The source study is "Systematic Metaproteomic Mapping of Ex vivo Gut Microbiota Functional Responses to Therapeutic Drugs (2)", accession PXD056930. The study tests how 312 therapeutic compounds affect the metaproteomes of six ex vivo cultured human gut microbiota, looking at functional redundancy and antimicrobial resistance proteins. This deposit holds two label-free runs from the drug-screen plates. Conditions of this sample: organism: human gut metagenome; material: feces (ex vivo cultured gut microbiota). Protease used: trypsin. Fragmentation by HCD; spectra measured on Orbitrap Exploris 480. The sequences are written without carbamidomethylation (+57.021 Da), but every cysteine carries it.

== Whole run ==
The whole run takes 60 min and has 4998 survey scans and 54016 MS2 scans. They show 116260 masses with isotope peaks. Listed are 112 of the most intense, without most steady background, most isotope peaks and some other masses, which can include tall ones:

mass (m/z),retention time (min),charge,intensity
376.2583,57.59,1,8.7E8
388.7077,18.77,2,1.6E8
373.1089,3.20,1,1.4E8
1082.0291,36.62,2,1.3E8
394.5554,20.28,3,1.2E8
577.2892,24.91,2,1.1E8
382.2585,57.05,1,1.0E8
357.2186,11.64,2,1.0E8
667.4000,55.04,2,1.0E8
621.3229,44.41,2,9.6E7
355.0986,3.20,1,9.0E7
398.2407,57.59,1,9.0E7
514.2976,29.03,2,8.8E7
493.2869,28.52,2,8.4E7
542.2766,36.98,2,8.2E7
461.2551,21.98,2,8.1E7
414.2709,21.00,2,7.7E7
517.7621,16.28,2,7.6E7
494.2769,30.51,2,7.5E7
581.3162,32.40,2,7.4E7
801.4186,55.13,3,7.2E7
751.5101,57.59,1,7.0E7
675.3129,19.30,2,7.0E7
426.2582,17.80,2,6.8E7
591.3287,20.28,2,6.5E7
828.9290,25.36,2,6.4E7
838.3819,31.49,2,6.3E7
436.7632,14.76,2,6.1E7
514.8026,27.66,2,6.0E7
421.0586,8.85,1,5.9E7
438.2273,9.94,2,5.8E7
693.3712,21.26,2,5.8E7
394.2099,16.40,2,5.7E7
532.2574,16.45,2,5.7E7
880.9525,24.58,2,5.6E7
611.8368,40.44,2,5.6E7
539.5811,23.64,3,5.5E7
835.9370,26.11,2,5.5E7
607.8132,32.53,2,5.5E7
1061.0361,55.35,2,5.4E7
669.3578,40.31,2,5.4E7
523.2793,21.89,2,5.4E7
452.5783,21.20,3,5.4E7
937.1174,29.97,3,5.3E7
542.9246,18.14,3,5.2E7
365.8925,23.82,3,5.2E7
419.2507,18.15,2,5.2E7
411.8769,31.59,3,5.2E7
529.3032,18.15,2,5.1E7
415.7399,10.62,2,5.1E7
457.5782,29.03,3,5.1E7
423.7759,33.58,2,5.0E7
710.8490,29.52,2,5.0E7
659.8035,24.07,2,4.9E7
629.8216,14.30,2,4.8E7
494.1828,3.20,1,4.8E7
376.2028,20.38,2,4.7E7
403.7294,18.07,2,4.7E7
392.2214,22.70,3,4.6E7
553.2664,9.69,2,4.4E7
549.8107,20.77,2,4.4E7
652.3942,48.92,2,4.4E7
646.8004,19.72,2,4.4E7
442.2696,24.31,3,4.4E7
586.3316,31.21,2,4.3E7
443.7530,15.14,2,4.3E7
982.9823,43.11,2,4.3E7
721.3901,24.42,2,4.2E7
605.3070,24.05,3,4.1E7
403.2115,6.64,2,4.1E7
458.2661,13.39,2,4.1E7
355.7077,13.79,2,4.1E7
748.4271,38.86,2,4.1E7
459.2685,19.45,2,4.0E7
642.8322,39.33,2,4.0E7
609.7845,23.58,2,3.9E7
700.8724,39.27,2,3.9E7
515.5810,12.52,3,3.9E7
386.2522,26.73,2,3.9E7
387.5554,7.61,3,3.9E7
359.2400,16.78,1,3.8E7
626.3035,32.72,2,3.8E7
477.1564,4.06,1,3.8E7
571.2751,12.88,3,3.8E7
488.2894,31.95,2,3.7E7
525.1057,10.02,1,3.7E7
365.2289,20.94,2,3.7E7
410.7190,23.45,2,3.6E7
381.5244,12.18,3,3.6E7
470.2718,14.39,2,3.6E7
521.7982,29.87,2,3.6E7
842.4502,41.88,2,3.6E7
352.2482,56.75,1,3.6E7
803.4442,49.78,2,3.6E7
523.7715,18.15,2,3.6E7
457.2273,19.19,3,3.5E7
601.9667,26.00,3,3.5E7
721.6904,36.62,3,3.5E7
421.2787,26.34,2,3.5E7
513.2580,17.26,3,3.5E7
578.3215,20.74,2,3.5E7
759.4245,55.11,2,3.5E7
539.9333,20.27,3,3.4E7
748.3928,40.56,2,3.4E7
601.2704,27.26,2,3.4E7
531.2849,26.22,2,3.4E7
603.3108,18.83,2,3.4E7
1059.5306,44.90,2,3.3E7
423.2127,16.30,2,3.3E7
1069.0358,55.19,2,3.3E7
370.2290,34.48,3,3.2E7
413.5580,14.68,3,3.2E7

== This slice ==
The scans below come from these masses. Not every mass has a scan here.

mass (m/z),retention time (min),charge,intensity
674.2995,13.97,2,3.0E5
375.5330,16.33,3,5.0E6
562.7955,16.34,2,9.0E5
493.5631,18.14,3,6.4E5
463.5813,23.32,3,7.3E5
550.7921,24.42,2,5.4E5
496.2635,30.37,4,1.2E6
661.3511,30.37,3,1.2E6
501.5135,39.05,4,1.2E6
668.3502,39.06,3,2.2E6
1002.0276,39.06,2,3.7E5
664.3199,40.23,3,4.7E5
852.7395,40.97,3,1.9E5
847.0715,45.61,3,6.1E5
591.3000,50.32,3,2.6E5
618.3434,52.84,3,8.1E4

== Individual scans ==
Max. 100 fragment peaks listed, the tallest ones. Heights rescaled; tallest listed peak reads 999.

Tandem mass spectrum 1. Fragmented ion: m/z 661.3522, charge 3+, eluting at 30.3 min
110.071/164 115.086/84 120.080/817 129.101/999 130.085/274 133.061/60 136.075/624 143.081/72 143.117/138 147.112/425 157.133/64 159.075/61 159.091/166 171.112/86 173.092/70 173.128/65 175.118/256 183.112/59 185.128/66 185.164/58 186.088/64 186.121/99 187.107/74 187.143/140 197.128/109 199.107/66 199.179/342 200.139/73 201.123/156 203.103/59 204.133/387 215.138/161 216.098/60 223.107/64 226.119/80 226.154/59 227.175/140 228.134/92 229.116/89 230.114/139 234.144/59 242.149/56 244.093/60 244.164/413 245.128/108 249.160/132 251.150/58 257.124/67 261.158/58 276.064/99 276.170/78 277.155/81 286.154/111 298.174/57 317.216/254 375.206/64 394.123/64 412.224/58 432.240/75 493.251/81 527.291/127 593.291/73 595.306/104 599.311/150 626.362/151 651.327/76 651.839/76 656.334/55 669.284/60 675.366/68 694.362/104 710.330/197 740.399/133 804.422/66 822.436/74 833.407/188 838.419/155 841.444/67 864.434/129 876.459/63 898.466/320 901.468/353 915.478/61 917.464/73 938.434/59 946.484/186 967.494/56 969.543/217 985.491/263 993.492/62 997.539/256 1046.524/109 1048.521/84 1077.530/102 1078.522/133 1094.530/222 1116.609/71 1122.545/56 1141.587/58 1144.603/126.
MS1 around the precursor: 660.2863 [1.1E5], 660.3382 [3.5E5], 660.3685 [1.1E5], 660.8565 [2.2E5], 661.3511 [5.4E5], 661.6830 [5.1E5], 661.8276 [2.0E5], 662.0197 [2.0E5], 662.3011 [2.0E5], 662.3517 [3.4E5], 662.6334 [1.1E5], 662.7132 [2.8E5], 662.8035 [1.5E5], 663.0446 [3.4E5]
Explained peaks:
y1 +K 147.112
y2 +G 204.133
y3 +L 317.216
y4 +D 432.240
y5 +Y 595.306
y6 +D 710.330
y7 +K 838.419
y8 +F 985.491
y8++ 493.251
y10 +GV 1141.587
b4 527.291
b5 +V 626.362
b6 +N 740.399
b7 +T 841.444
b8 +G 898.466
b9 +V 997.539
b10 +F 1144.603
b12++ +KD 694.362
b14++ +YD 833.407
y1-H2O 129.101
y1-NH3 130.085
y2-H2O 186.121
y2-NH3 187.107
y8-H2O 967.494
b7-H2O++ 412.224
a9 969.543
a10 1116.609
int DYD 394.123
imm F 120.080
imm Y 136.075
Top candidate: LRQEVNTGVFKDYDLGK
Estimated probability: 99%

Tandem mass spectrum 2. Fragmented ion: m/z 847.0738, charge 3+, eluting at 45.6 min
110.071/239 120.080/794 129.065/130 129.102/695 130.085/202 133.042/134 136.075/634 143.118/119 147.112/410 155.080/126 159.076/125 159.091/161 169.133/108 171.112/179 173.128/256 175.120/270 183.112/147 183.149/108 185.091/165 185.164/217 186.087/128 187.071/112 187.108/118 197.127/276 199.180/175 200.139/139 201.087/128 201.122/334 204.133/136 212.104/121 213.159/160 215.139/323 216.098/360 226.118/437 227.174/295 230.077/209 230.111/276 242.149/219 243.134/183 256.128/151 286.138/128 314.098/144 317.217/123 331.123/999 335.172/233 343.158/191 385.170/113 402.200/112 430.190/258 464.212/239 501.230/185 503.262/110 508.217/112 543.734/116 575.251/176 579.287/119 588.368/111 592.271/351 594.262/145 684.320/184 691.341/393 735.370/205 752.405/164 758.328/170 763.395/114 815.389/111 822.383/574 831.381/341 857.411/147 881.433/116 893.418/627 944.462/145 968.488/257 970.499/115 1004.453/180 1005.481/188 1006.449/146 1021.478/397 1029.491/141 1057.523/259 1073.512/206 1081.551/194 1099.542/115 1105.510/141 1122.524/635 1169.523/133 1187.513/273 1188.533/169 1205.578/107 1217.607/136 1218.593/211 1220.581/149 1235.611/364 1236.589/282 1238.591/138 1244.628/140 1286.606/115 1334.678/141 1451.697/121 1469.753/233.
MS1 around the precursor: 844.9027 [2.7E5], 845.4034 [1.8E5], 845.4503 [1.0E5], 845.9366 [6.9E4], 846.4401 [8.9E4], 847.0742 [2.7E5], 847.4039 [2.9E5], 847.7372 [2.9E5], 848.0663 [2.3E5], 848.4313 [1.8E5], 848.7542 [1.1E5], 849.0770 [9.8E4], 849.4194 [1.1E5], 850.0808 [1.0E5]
Explained peaks:
y1 +K 147.112
y3 +GM 335.172
y4 +E 464.212
y5 +Q 592.271
y6 +V 691.341
y7 +M 822.383
y8 +A 893.418
y9 +Q 1021.478
y10 +T 1122.524
y11 +L 1235.611
y12 +V 1334.678
b2 +TN 216.098
b3 +D 331.123
b4 +V 430.190
b5 +A 501.230
y1-H2O 129.102
y1-NH3 130.085
y5-NH3 575.251
y9-NH3 1004.453
y10-NH3 1105.510
y11-H2O 1217.607
y11-NH3 1218.593
b3-NH3 314.098
b13-H2O 1187.513
int GDG 230.077
int DVA 286.138
int DVAG 343.158
Top candidate: TNDVAGDGTTTATVLTQAMVQEGMK
Estimated probability: 99%

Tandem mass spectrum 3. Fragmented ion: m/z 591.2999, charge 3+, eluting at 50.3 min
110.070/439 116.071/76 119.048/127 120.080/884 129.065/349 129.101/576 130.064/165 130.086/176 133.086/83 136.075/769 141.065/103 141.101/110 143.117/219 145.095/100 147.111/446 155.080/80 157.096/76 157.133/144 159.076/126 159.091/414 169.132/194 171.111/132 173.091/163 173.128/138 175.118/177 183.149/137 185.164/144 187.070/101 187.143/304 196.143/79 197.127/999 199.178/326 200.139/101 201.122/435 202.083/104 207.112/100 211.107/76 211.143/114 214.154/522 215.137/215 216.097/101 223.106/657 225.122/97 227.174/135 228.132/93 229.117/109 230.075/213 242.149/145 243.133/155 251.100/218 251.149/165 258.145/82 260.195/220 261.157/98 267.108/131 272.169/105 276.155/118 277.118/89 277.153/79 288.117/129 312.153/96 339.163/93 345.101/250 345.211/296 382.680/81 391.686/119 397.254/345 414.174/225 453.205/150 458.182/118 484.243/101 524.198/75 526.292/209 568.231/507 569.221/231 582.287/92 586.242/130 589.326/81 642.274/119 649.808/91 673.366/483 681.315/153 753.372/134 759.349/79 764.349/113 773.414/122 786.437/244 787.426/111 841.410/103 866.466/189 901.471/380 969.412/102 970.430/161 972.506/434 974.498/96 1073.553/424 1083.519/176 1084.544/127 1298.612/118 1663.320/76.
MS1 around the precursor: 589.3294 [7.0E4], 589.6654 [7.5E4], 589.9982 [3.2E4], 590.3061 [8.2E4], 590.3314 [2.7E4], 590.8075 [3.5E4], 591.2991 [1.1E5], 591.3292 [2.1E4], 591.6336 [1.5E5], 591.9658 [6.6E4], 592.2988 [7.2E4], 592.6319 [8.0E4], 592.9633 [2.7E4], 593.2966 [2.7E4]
Explained peaks:
y1 +K 147.111
y2 +L 260.195
y3 +H 397.254
y4 +E 526.292
y5 +F 673.366
y6 +I 786.437
y7 +D 901.471
y8 +A 972.506
y9 +T 1073.553
b2 +QI 242.149
b5 +NDD 586.242
y1-H2O 129.101
y1-NH3 130.086
b2-NH3 225.122
b3-NH3 339.163
b4-H2O 453.205
b5-H2O 568.231
b5-NH3 569.221
b6-H2O 681.315
b9-NH3 969.412
a2 214.154
int TAD 288.117
int NDD 345.101
int FEH 414.174
int INDD 458.182
imm H 110.070
imm F 120.080
Top candidate: QINDDITADIFEHLK
Estimated probability: 99%

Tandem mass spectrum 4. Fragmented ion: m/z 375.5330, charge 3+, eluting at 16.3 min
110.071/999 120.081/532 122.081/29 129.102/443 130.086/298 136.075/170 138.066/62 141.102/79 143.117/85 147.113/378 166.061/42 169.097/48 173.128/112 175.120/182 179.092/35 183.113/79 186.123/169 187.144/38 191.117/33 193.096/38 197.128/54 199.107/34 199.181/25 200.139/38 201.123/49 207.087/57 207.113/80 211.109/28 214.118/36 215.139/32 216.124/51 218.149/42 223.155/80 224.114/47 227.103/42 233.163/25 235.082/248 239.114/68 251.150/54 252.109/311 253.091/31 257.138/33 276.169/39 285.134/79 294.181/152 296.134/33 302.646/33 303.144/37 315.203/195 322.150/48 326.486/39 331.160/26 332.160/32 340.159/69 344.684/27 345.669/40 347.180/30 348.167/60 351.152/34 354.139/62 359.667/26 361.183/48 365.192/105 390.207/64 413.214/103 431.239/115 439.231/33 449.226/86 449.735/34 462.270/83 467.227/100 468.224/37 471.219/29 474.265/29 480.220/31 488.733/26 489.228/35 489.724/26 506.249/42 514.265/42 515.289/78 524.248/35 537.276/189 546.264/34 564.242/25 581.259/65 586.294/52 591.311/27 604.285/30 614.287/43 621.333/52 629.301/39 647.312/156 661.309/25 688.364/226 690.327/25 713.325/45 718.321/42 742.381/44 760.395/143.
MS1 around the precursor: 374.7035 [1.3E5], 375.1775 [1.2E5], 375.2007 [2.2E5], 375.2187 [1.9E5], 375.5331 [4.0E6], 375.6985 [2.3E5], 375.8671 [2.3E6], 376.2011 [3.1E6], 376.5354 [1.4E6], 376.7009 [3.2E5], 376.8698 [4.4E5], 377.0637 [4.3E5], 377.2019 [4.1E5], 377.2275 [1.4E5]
Explained peaks:
y1 +K 147.113
y2 +F 294.181
y3 +H 431.239
y3++ 216.124
y4 +D 546.264
y5 +T 647.312
y6 +L 760.395
y7++ +H 449.226
y8++ +N 506.249
b3 +INH 365.192
y1-H2O 129.102
y1-NH3 130.086
y2-H2O 276.169
y5-H2O 629.301
y6-H2O 742.381
b2-NH3 211.109
b3-H2O 347.180
b3-NH3 348.167
a2 200.139
int TDH 354.139
int HLTD 467.227
imm H 110.071
imm F 120.081
Top candidate: INHLTDHFK
Estimated probability: 99%

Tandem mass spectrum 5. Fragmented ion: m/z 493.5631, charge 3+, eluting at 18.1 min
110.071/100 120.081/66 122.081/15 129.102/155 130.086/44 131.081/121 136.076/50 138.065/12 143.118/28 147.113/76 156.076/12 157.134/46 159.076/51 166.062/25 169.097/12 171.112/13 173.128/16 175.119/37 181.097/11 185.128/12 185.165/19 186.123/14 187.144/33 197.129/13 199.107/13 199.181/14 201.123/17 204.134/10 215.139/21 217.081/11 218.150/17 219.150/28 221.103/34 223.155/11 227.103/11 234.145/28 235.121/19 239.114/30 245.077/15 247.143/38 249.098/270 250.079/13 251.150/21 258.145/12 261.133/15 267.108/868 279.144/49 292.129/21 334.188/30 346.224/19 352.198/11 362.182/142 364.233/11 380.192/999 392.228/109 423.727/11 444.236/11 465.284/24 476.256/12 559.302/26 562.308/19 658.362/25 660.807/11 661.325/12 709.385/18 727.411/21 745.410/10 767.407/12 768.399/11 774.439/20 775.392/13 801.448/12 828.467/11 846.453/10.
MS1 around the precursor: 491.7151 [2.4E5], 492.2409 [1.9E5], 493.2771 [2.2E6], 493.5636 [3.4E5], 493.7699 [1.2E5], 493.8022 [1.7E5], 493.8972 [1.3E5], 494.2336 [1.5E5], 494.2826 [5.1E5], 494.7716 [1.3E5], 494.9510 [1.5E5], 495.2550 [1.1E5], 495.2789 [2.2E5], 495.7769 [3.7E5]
Explained peaks:
y1 +K 147.113
y2 +S 234.145
y7 709.385
y8 +H 846.453
y8++ 423.727
y12++ 660.807
b2 +SA 159.076
y1-H2O 129.102
y1-NH3 130.086
a2 131.081
imm H 110.071
imm F 120.081
Top candidate: SADEETHFAVSASK
Estimated probability: 90%

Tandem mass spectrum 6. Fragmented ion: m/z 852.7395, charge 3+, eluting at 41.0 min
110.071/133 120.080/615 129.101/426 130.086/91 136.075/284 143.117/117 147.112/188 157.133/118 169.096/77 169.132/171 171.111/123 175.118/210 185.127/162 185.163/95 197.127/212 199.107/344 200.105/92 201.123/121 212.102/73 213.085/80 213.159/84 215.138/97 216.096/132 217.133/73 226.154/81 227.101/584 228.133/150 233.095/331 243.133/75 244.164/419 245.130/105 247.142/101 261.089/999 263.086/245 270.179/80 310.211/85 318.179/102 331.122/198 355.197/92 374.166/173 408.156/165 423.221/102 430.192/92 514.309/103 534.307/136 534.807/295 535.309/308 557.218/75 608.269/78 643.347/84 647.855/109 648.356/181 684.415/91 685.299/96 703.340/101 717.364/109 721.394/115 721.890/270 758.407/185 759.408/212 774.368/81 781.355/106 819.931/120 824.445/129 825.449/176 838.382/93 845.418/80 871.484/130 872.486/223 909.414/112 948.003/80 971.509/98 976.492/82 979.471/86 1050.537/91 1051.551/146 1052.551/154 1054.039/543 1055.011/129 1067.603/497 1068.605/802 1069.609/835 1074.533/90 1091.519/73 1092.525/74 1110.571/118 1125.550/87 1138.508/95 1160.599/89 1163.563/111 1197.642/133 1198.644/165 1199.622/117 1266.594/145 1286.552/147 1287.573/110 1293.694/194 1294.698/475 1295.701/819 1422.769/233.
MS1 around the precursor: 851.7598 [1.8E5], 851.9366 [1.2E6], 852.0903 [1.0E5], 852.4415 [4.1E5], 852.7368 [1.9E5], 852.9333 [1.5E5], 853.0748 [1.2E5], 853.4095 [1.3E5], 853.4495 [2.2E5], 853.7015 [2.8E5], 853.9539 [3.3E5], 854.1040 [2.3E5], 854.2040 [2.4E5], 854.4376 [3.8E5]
Explained peaks:
y1 +K 147.112
y5 608.269
y7 +MV 838.382
y8 +A 909.414
y10 +TQ 1138.508
b2 +TN 216.096
b3 +D 331.122
b4 +V 430.192
y1-H2O 129.101
y1-NH3 130.086
y8-CH4SO 845.418
y13-H2O++ 717.364
b14-NH3 1287.573
Top candidate: TNDVAGDGTTTATVLTQAMVQEGM(+15.99)K isolated at M+1
Estimated probability: 55%
Other possibilities: TNDVAGDGTTTATVLTQAM(+15.99)VQEGMK isolated at M+1, 5%
The site of the modification is ambiguous.

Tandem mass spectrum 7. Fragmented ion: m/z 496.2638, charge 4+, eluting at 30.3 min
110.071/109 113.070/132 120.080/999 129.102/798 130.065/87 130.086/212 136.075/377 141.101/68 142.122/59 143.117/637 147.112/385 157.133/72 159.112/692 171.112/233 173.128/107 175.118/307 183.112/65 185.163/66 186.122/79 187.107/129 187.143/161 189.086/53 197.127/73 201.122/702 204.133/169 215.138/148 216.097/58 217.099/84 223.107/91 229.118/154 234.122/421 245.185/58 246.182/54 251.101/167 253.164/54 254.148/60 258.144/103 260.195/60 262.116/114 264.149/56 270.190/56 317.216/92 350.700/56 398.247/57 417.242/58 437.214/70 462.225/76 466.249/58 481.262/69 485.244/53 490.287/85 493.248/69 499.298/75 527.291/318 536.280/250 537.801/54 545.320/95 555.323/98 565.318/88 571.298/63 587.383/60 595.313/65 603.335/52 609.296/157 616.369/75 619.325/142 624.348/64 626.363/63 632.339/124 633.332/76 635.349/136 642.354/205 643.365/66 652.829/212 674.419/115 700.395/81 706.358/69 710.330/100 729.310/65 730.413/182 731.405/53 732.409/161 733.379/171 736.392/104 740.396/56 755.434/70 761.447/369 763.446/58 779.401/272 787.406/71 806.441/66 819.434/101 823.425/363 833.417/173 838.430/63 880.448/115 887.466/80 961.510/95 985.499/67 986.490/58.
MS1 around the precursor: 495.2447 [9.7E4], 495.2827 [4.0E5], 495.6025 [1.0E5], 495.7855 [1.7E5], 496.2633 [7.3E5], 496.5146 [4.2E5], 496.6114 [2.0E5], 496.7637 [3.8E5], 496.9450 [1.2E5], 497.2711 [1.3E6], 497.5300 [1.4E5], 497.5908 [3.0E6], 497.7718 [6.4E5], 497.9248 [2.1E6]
Same neutral mass as scan 1, in a different charge state and at about the same time. Shared peaks include scan 1's y1, y2, y3, y5, y6, y7, y8 and y8++.
Explained peaks:
y1 +K 147.112
y2 +G 204.133
y3 +L 317.216
y3++ 159.112
y5 +YD 595.313
y6 +D 710.330
y7 +K 838.430
y8 +F 985.499
y8++ 493.248
y10++ +GV 571.298
b2 +LR 270.190
b3 +Q 398.247
b4 +E 527.291
b4++ 264.149
b5 +V 626.363
b6 +N 740.396
b14++ 833.417
y1-H2O 129.102
y1-NH3 130.086
y2-H2O 186.122
y2-NH3 187.107
b2-NH3 253.164
b7-H2O 823.425
b8-H2O 880.448
a4 499.298
int TGV 258.144
imm F 120.080
imm Y 136.075
Top candidate: LRQEVNTGVFKDYDLGK
Estimated probability: 99%

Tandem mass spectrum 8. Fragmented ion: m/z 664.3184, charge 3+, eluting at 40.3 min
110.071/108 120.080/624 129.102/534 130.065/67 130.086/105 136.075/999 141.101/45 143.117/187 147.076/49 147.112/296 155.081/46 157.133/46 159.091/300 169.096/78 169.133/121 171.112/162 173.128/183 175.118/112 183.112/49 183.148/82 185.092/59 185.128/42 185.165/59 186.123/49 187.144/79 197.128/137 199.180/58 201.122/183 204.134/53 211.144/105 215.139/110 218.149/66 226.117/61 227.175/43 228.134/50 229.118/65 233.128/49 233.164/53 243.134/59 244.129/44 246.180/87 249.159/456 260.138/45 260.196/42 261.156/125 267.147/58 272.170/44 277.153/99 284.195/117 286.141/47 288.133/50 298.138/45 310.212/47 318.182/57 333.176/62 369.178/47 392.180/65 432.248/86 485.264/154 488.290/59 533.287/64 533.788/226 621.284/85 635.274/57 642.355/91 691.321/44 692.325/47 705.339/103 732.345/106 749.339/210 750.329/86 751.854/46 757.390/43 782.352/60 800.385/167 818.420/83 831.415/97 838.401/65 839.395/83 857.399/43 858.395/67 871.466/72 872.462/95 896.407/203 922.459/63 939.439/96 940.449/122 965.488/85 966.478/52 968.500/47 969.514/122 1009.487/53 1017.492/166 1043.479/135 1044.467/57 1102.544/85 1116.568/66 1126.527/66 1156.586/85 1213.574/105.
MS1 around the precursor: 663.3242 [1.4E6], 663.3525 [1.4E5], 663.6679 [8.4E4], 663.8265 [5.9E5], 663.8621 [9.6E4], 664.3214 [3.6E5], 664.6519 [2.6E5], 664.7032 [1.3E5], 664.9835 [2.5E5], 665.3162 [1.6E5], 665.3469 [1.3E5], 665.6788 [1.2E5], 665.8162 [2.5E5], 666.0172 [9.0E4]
Explained peaks:
y1 +K 147.112
y2 +V 246.180
y4 +GE 432.248
y7 +SGE 705.339
y8 +I 818.420
y9 +F 965.488
y10 +H 1102.544
y14++ 751.854
y15++ +P 800.385
b2 +YL 277.153
b3 +D 392.180
y1-H2O 129.102
y1-NH3 130.086
y11-H2O 1213.574
a2 249.159
int PAE 298.138
int PAEA 369.178
int PAEAEH 635.274
imm H 110.071
imm F 120.080
imm Y 136.075
Top candidate: YLDPAEAEHFISGEGEVK
Estimated probability: 99%

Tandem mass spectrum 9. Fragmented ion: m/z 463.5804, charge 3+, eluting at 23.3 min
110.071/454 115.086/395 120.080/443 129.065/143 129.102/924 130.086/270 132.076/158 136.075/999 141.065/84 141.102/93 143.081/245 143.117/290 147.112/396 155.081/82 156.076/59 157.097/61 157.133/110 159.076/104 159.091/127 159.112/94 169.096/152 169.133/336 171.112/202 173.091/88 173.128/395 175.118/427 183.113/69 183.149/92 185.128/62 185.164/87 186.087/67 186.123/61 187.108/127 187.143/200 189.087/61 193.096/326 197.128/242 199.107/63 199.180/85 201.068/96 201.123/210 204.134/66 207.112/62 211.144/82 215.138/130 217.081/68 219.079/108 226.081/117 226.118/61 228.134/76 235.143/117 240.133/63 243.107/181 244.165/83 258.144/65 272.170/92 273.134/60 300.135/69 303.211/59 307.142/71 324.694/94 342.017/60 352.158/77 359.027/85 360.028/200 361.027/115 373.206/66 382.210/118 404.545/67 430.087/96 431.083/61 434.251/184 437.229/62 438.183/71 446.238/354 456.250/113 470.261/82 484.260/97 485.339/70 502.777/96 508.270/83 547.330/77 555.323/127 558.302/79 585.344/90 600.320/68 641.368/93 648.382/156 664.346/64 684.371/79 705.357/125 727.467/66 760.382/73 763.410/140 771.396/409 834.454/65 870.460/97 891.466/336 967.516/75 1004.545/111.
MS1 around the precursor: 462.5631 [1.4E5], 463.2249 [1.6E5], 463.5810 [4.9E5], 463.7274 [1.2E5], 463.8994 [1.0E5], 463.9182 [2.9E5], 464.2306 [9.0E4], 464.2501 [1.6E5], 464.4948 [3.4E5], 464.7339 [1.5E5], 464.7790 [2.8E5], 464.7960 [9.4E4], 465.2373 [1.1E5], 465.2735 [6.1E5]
Explained peaks:
y1 +R 175.118
y2 +K 303.211
y3 +M 434.251
y4 +L 547.330
y5 +T 648.382
y5++ 324.694
y6 +D 763.410
y6++ 382.210
y7 +A 834.454
y8 +G 891.466
y8++ 446.238
y9 +L 1004.545
y9++ 502.777
b2 +AA 143.081
y6-H2O++ 373.206
y8-H2O++ 437.229
y10-NH3++ 558.302
a2 115.086
Top candidate: AANQLGADTLMKR
Estimated probability: 99%

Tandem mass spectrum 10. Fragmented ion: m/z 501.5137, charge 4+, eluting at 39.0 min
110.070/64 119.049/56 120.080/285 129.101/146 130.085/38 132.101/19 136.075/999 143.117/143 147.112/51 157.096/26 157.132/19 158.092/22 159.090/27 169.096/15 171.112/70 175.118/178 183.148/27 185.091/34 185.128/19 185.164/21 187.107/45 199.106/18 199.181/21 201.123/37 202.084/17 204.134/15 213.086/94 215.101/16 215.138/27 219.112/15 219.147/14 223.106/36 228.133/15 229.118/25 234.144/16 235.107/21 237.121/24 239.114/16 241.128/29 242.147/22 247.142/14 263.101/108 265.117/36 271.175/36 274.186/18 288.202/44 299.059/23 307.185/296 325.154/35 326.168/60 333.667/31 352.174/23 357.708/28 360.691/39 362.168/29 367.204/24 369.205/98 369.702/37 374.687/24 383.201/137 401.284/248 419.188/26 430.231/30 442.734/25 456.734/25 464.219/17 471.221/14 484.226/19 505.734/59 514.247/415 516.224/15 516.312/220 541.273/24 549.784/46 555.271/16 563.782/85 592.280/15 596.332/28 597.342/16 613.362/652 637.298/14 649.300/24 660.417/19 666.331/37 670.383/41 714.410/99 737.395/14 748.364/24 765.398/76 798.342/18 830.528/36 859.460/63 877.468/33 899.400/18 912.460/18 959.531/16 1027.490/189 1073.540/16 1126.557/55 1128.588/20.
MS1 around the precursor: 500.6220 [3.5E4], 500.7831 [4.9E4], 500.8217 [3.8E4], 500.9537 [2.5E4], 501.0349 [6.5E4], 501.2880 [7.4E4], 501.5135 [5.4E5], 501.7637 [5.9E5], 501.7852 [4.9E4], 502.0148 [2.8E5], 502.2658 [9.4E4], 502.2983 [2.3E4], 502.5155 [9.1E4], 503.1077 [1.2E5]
Explained peaks:
y1 +R 175.118
y2 +L 288.202
y3 +I 401.284
y4 +D 516.312
y5 +P 613.362
y5++ 307.185
y6 +T 714.410
y6++ 357.708
y7 +Y 877.468
b3 +KTH 367.204
b4++ +N 241.128
b6 +QG 666.331
b6++ 333.667
b7 +V 765.398
b7++ 383.201
b8 +F 912.460
b8++ 456.734
b9 +D 1027.490
b9++ 514.247
b10 +V 1126.557
b10++ 563.782
y1-NH3 158.092
y2-NH3 271.175
y5-NH3 596.332
y7-H2O 859.460
y7-H2O++ 430.231
b4-NH3 464.219
b5-NH3 592.280
b6-NH3 649.300
b6-NH3++ 325.154
b7-NH3 748.364
b7-NH3++ 374.687
b9-NH3++ 505.734
b10-NH3++ 555.271
a7 737.395
int GV-CO 129.101
int GV 157.096
int TP-CO 171.112
int PD-CO 185.091
int DV-CO 187.107
int TP 199.106
int DI-CO 201.123
int PD 213.086
int DV 215.101
int VF-CO 219.147
int DI 229.118
int FD-CO 235.107
int YT-CO 237.121
int TH 239.114
int VF 247.142
int FD 263.101
int YT 265.117
int PDI 326.168
int VFD 362.168
int GVFD 419.188
imm H 110.070
imm F 120.080
imm Y 136.075
Top candidate: KTHNQGVFDVYTPDILR
Estimated probability: 99%

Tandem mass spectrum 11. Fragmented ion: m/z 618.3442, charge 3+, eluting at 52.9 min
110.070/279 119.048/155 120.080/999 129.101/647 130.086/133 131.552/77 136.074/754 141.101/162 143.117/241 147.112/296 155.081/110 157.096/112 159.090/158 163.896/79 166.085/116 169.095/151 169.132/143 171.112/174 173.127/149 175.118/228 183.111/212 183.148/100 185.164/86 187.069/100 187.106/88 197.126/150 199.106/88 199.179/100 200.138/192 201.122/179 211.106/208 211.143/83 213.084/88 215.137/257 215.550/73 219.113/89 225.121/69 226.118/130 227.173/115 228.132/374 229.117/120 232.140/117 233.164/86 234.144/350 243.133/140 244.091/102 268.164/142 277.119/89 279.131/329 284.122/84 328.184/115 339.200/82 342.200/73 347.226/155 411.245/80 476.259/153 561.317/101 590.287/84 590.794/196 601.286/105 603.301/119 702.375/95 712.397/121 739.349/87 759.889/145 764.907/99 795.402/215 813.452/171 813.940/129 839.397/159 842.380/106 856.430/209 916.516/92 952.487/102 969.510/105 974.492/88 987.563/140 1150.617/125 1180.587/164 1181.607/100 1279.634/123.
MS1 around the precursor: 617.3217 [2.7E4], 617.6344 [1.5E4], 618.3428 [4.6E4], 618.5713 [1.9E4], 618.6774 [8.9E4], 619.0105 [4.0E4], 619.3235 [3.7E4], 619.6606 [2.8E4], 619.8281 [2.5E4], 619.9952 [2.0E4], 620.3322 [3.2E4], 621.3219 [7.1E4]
Explained peaks:
y1 +K 147.112
y2 +S 234.144
y3 +L 347.226
y5 +DV 561.317
y8 +EII 916.516
y9 +A 987.563
y10 +Y 1150.617
y14++ 764.907
y15++ +P 813.452
b2 +IN 228.132
y1-H2O 129.101
y1-NH3 130.086
y4-NH3++ 215.137
b2-NH3 211.106
a2 200.138
int PGL 268.164
int IDV 328.184
int PGLA 339.200
int IID 342.200
int PGLAH 476.259
imm H 110.070
imm Y 136.074
Top candidate: INPGLAHYAEIIDVLSK
Estimated probability: 99%

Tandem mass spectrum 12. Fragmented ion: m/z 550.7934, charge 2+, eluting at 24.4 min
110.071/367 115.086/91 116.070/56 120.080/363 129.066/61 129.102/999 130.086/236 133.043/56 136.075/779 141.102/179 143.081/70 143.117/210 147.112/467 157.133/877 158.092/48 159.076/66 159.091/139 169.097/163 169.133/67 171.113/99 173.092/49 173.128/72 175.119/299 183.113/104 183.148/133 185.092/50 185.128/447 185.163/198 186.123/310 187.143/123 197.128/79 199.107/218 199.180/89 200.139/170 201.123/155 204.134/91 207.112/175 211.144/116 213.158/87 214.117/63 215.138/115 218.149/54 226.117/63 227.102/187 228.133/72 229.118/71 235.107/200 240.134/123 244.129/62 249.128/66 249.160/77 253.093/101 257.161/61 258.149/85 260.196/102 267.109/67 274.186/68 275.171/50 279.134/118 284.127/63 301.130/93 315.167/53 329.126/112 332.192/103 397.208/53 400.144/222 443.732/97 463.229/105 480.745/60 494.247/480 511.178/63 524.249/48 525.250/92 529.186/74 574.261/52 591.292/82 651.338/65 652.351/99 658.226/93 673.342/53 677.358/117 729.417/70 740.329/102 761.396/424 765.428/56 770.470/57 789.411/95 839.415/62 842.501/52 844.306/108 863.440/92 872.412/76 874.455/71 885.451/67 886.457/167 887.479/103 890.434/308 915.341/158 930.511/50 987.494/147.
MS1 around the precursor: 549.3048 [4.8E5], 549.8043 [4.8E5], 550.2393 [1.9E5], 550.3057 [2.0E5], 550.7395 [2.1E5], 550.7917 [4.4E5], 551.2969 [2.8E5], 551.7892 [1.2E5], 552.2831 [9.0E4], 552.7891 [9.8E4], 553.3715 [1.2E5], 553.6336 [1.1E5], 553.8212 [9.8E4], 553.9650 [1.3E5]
Explained peaks:
y1 +K 147.112
y2 +Q 275.171
y3 +G 332.192
y4 +M 463.229
y5 +Q 591.292
y7 +GL 761.396
y8 +E 890.434
y9 +P 987.494
y9++ 494.247
b2 +LP 211.144
b4 +EG 397.208
y1-H2O 129.102
y1-NH3 130.086
y2-H2O 257.161
y2-NH3 258.149
y3-NH3 315.167
y5-NH3 574.261
a2 183.148
Top candidate: LPEGLQMGQK
Estimated probability: 99%

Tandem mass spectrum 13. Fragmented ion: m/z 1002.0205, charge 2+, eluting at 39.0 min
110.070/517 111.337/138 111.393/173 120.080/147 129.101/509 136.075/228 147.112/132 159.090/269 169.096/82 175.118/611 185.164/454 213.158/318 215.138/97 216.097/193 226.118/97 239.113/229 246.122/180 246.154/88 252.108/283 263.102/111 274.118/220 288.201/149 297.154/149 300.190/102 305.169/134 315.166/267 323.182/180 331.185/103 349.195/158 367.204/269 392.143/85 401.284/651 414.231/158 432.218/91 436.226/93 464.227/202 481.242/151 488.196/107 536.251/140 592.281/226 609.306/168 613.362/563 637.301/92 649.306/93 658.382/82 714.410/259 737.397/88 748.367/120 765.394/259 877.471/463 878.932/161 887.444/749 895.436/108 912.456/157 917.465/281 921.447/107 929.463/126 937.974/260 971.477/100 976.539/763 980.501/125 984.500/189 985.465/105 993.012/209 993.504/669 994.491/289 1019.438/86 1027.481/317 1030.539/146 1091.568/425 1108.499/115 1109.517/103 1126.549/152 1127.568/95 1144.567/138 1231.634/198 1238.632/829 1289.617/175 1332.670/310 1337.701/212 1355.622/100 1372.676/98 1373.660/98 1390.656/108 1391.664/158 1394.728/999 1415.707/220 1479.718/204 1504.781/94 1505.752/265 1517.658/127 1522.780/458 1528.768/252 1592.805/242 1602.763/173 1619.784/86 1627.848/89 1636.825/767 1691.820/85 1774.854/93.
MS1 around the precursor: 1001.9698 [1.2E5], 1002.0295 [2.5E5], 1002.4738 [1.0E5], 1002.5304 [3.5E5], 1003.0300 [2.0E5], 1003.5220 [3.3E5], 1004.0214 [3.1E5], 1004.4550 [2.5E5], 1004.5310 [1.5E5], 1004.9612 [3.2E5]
Same neutral mass as scan 10, at another charge and at about the same time. Recurring here: scan 10's b9, b10, y1, y2, y3, y5, y6 and y7.
Explained peaks:
y1 +R 175.118
y2 +L 288.201
y3 +I 401.284
y5 +PD 613.362
y6 +T 714.410
y7 +Y 877.471
y8 +V 976.539
y9 +D 1091.568
y10 +F 1238.632
y11 +V 1337.701
y12 +G 1394.728
y13 +Q 1522.780
y14 +N 1636.825
y15++ +H 887.444
y16++ +T 937.974
b3 +KTH 367.204
b5 +NQ 609.306
b7 +GV 765.394
b8 +F 912.456
b9 +D 1027.481
b10 +V 1126.549
b11 +Y 1289.617
b12 +T 1390.656
y13-H2O 1504.781
y13-NH3 1505.752
y14-NH3 1619.784
y15-NH3++ 878.932
b3-H2O 349.195
b5-NH3 592.281
b6-NH3 649.306
b7-NH3 748.367
b8-NH3 895.436
a7 737.397
precursor-H2O++ 993.012
precursor-NH3++ 993.504
int TH 239.113
int HN 252.108
int FD 263.102
int QGVF 432.218
imm H 110.070
imm F 120.080
imm Y 136.075
b12 M+1 1391.664
Top candidate: KTHNQGVFDVYTPDILR
Estimated probability: 99%

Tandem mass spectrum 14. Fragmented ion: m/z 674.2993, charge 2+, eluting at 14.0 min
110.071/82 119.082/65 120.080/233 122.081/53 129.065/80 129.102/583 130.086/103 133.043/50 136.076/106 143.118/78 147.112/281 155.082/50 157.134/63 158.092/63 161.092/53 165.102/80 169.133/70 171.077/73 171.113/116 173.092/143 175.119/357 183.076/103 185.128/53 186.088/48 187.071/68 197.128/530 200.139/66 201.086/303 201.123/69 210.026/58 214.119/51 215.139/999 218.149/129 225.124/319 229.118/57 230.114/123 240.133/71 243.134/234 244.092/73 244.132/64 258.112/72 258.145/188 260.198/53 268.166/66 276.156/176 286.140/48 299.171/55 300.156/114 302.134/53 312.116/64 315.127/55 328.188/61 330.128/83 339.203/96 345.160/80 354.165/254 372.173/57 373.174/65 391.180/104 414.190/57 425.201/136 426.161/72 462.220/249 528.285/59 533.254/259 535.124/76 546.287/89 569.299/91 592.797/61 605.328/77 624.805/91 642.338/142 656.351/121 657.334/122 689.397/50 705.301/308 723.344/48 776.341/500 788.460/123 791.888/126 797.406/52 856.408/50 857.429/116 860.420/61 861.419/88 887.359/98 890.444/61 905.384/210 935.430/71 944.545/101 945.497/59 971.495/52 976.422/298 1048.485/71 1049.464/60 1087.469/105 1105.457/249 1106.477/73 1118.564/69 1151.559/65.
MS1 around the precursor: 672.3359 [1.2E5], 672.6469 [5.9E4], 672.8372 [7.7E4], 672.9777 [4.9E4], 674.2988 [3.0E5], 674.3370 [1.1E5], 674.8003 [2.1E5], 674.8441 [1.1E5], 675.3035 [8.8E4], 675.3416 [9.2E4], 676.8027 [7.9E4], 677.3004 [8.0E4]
Explained peaks:
y1 +K 147.112
y2 +E 276.156
y3 +D 391.180
y4 +A 462.220
y5 +A 533.254
y7 +GD 705.301
y8 +A 776.341
y9 +E 905.384
y10 +A 976.422
y11 +E 1105.457
b2 +EI 243.134
b3 +E 372.173
y1-H2O 129.102
y1-NH3 130.086
y2-H2O 258.145
y3-H2O 373.174
y9-H2O 887.359
y11-H2O 1087.469
b2-H2O 225.124
b3-H2O 354.165
b4-H2O 425.201
a2 215.139
int AG 129.065
int EA-CO 173.092
int EA-H2O 183.076
int DA 187.071
int EA 201.086
int AGD 244.092
int EAE-H2O 312.116
int AGDA 315.127
int EAE 330.128
Top candidate: EIEAEAGDAADEK
Estimated probability: 99%

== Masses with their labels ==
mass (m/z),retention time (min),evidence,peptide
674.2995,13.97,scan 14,EIEAEAGDAADEK
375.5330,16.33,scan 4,INHLTDHFK
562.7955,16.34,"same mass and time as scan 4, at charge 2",INHLTDHFK
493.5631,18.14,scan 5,SADEETHFAVSASK
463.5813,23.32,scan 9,AANQLGADTLMKR
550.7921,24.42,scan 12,LPEGLQMGQK
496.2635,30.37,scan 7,LRQEVNTGVFKDYDLGK
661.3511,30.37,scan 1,LRQEVNTGVFKDYDLGK
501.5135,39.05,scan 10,KTHNQGVFDVYTPDILR
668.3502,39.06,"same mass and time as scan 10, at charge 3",KTHNQGVFDVYTPDILR
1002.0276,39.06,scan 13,KTHNQGVFDVYTPDILR
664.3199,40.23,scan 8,YLDPAEAEHFISGEGEVK
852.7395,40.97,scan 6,TNDVAGDGTTTATVLTQAMVQEGM(+15.99)K isolated at M+1 (uncertain)
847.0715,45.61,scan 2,TNDVAGDGTTTATVLTQAMVQEGMK
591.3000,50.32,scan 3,QINDDITADIFEHLK
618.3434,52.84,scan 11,INPGLAHYAEIIDVLSK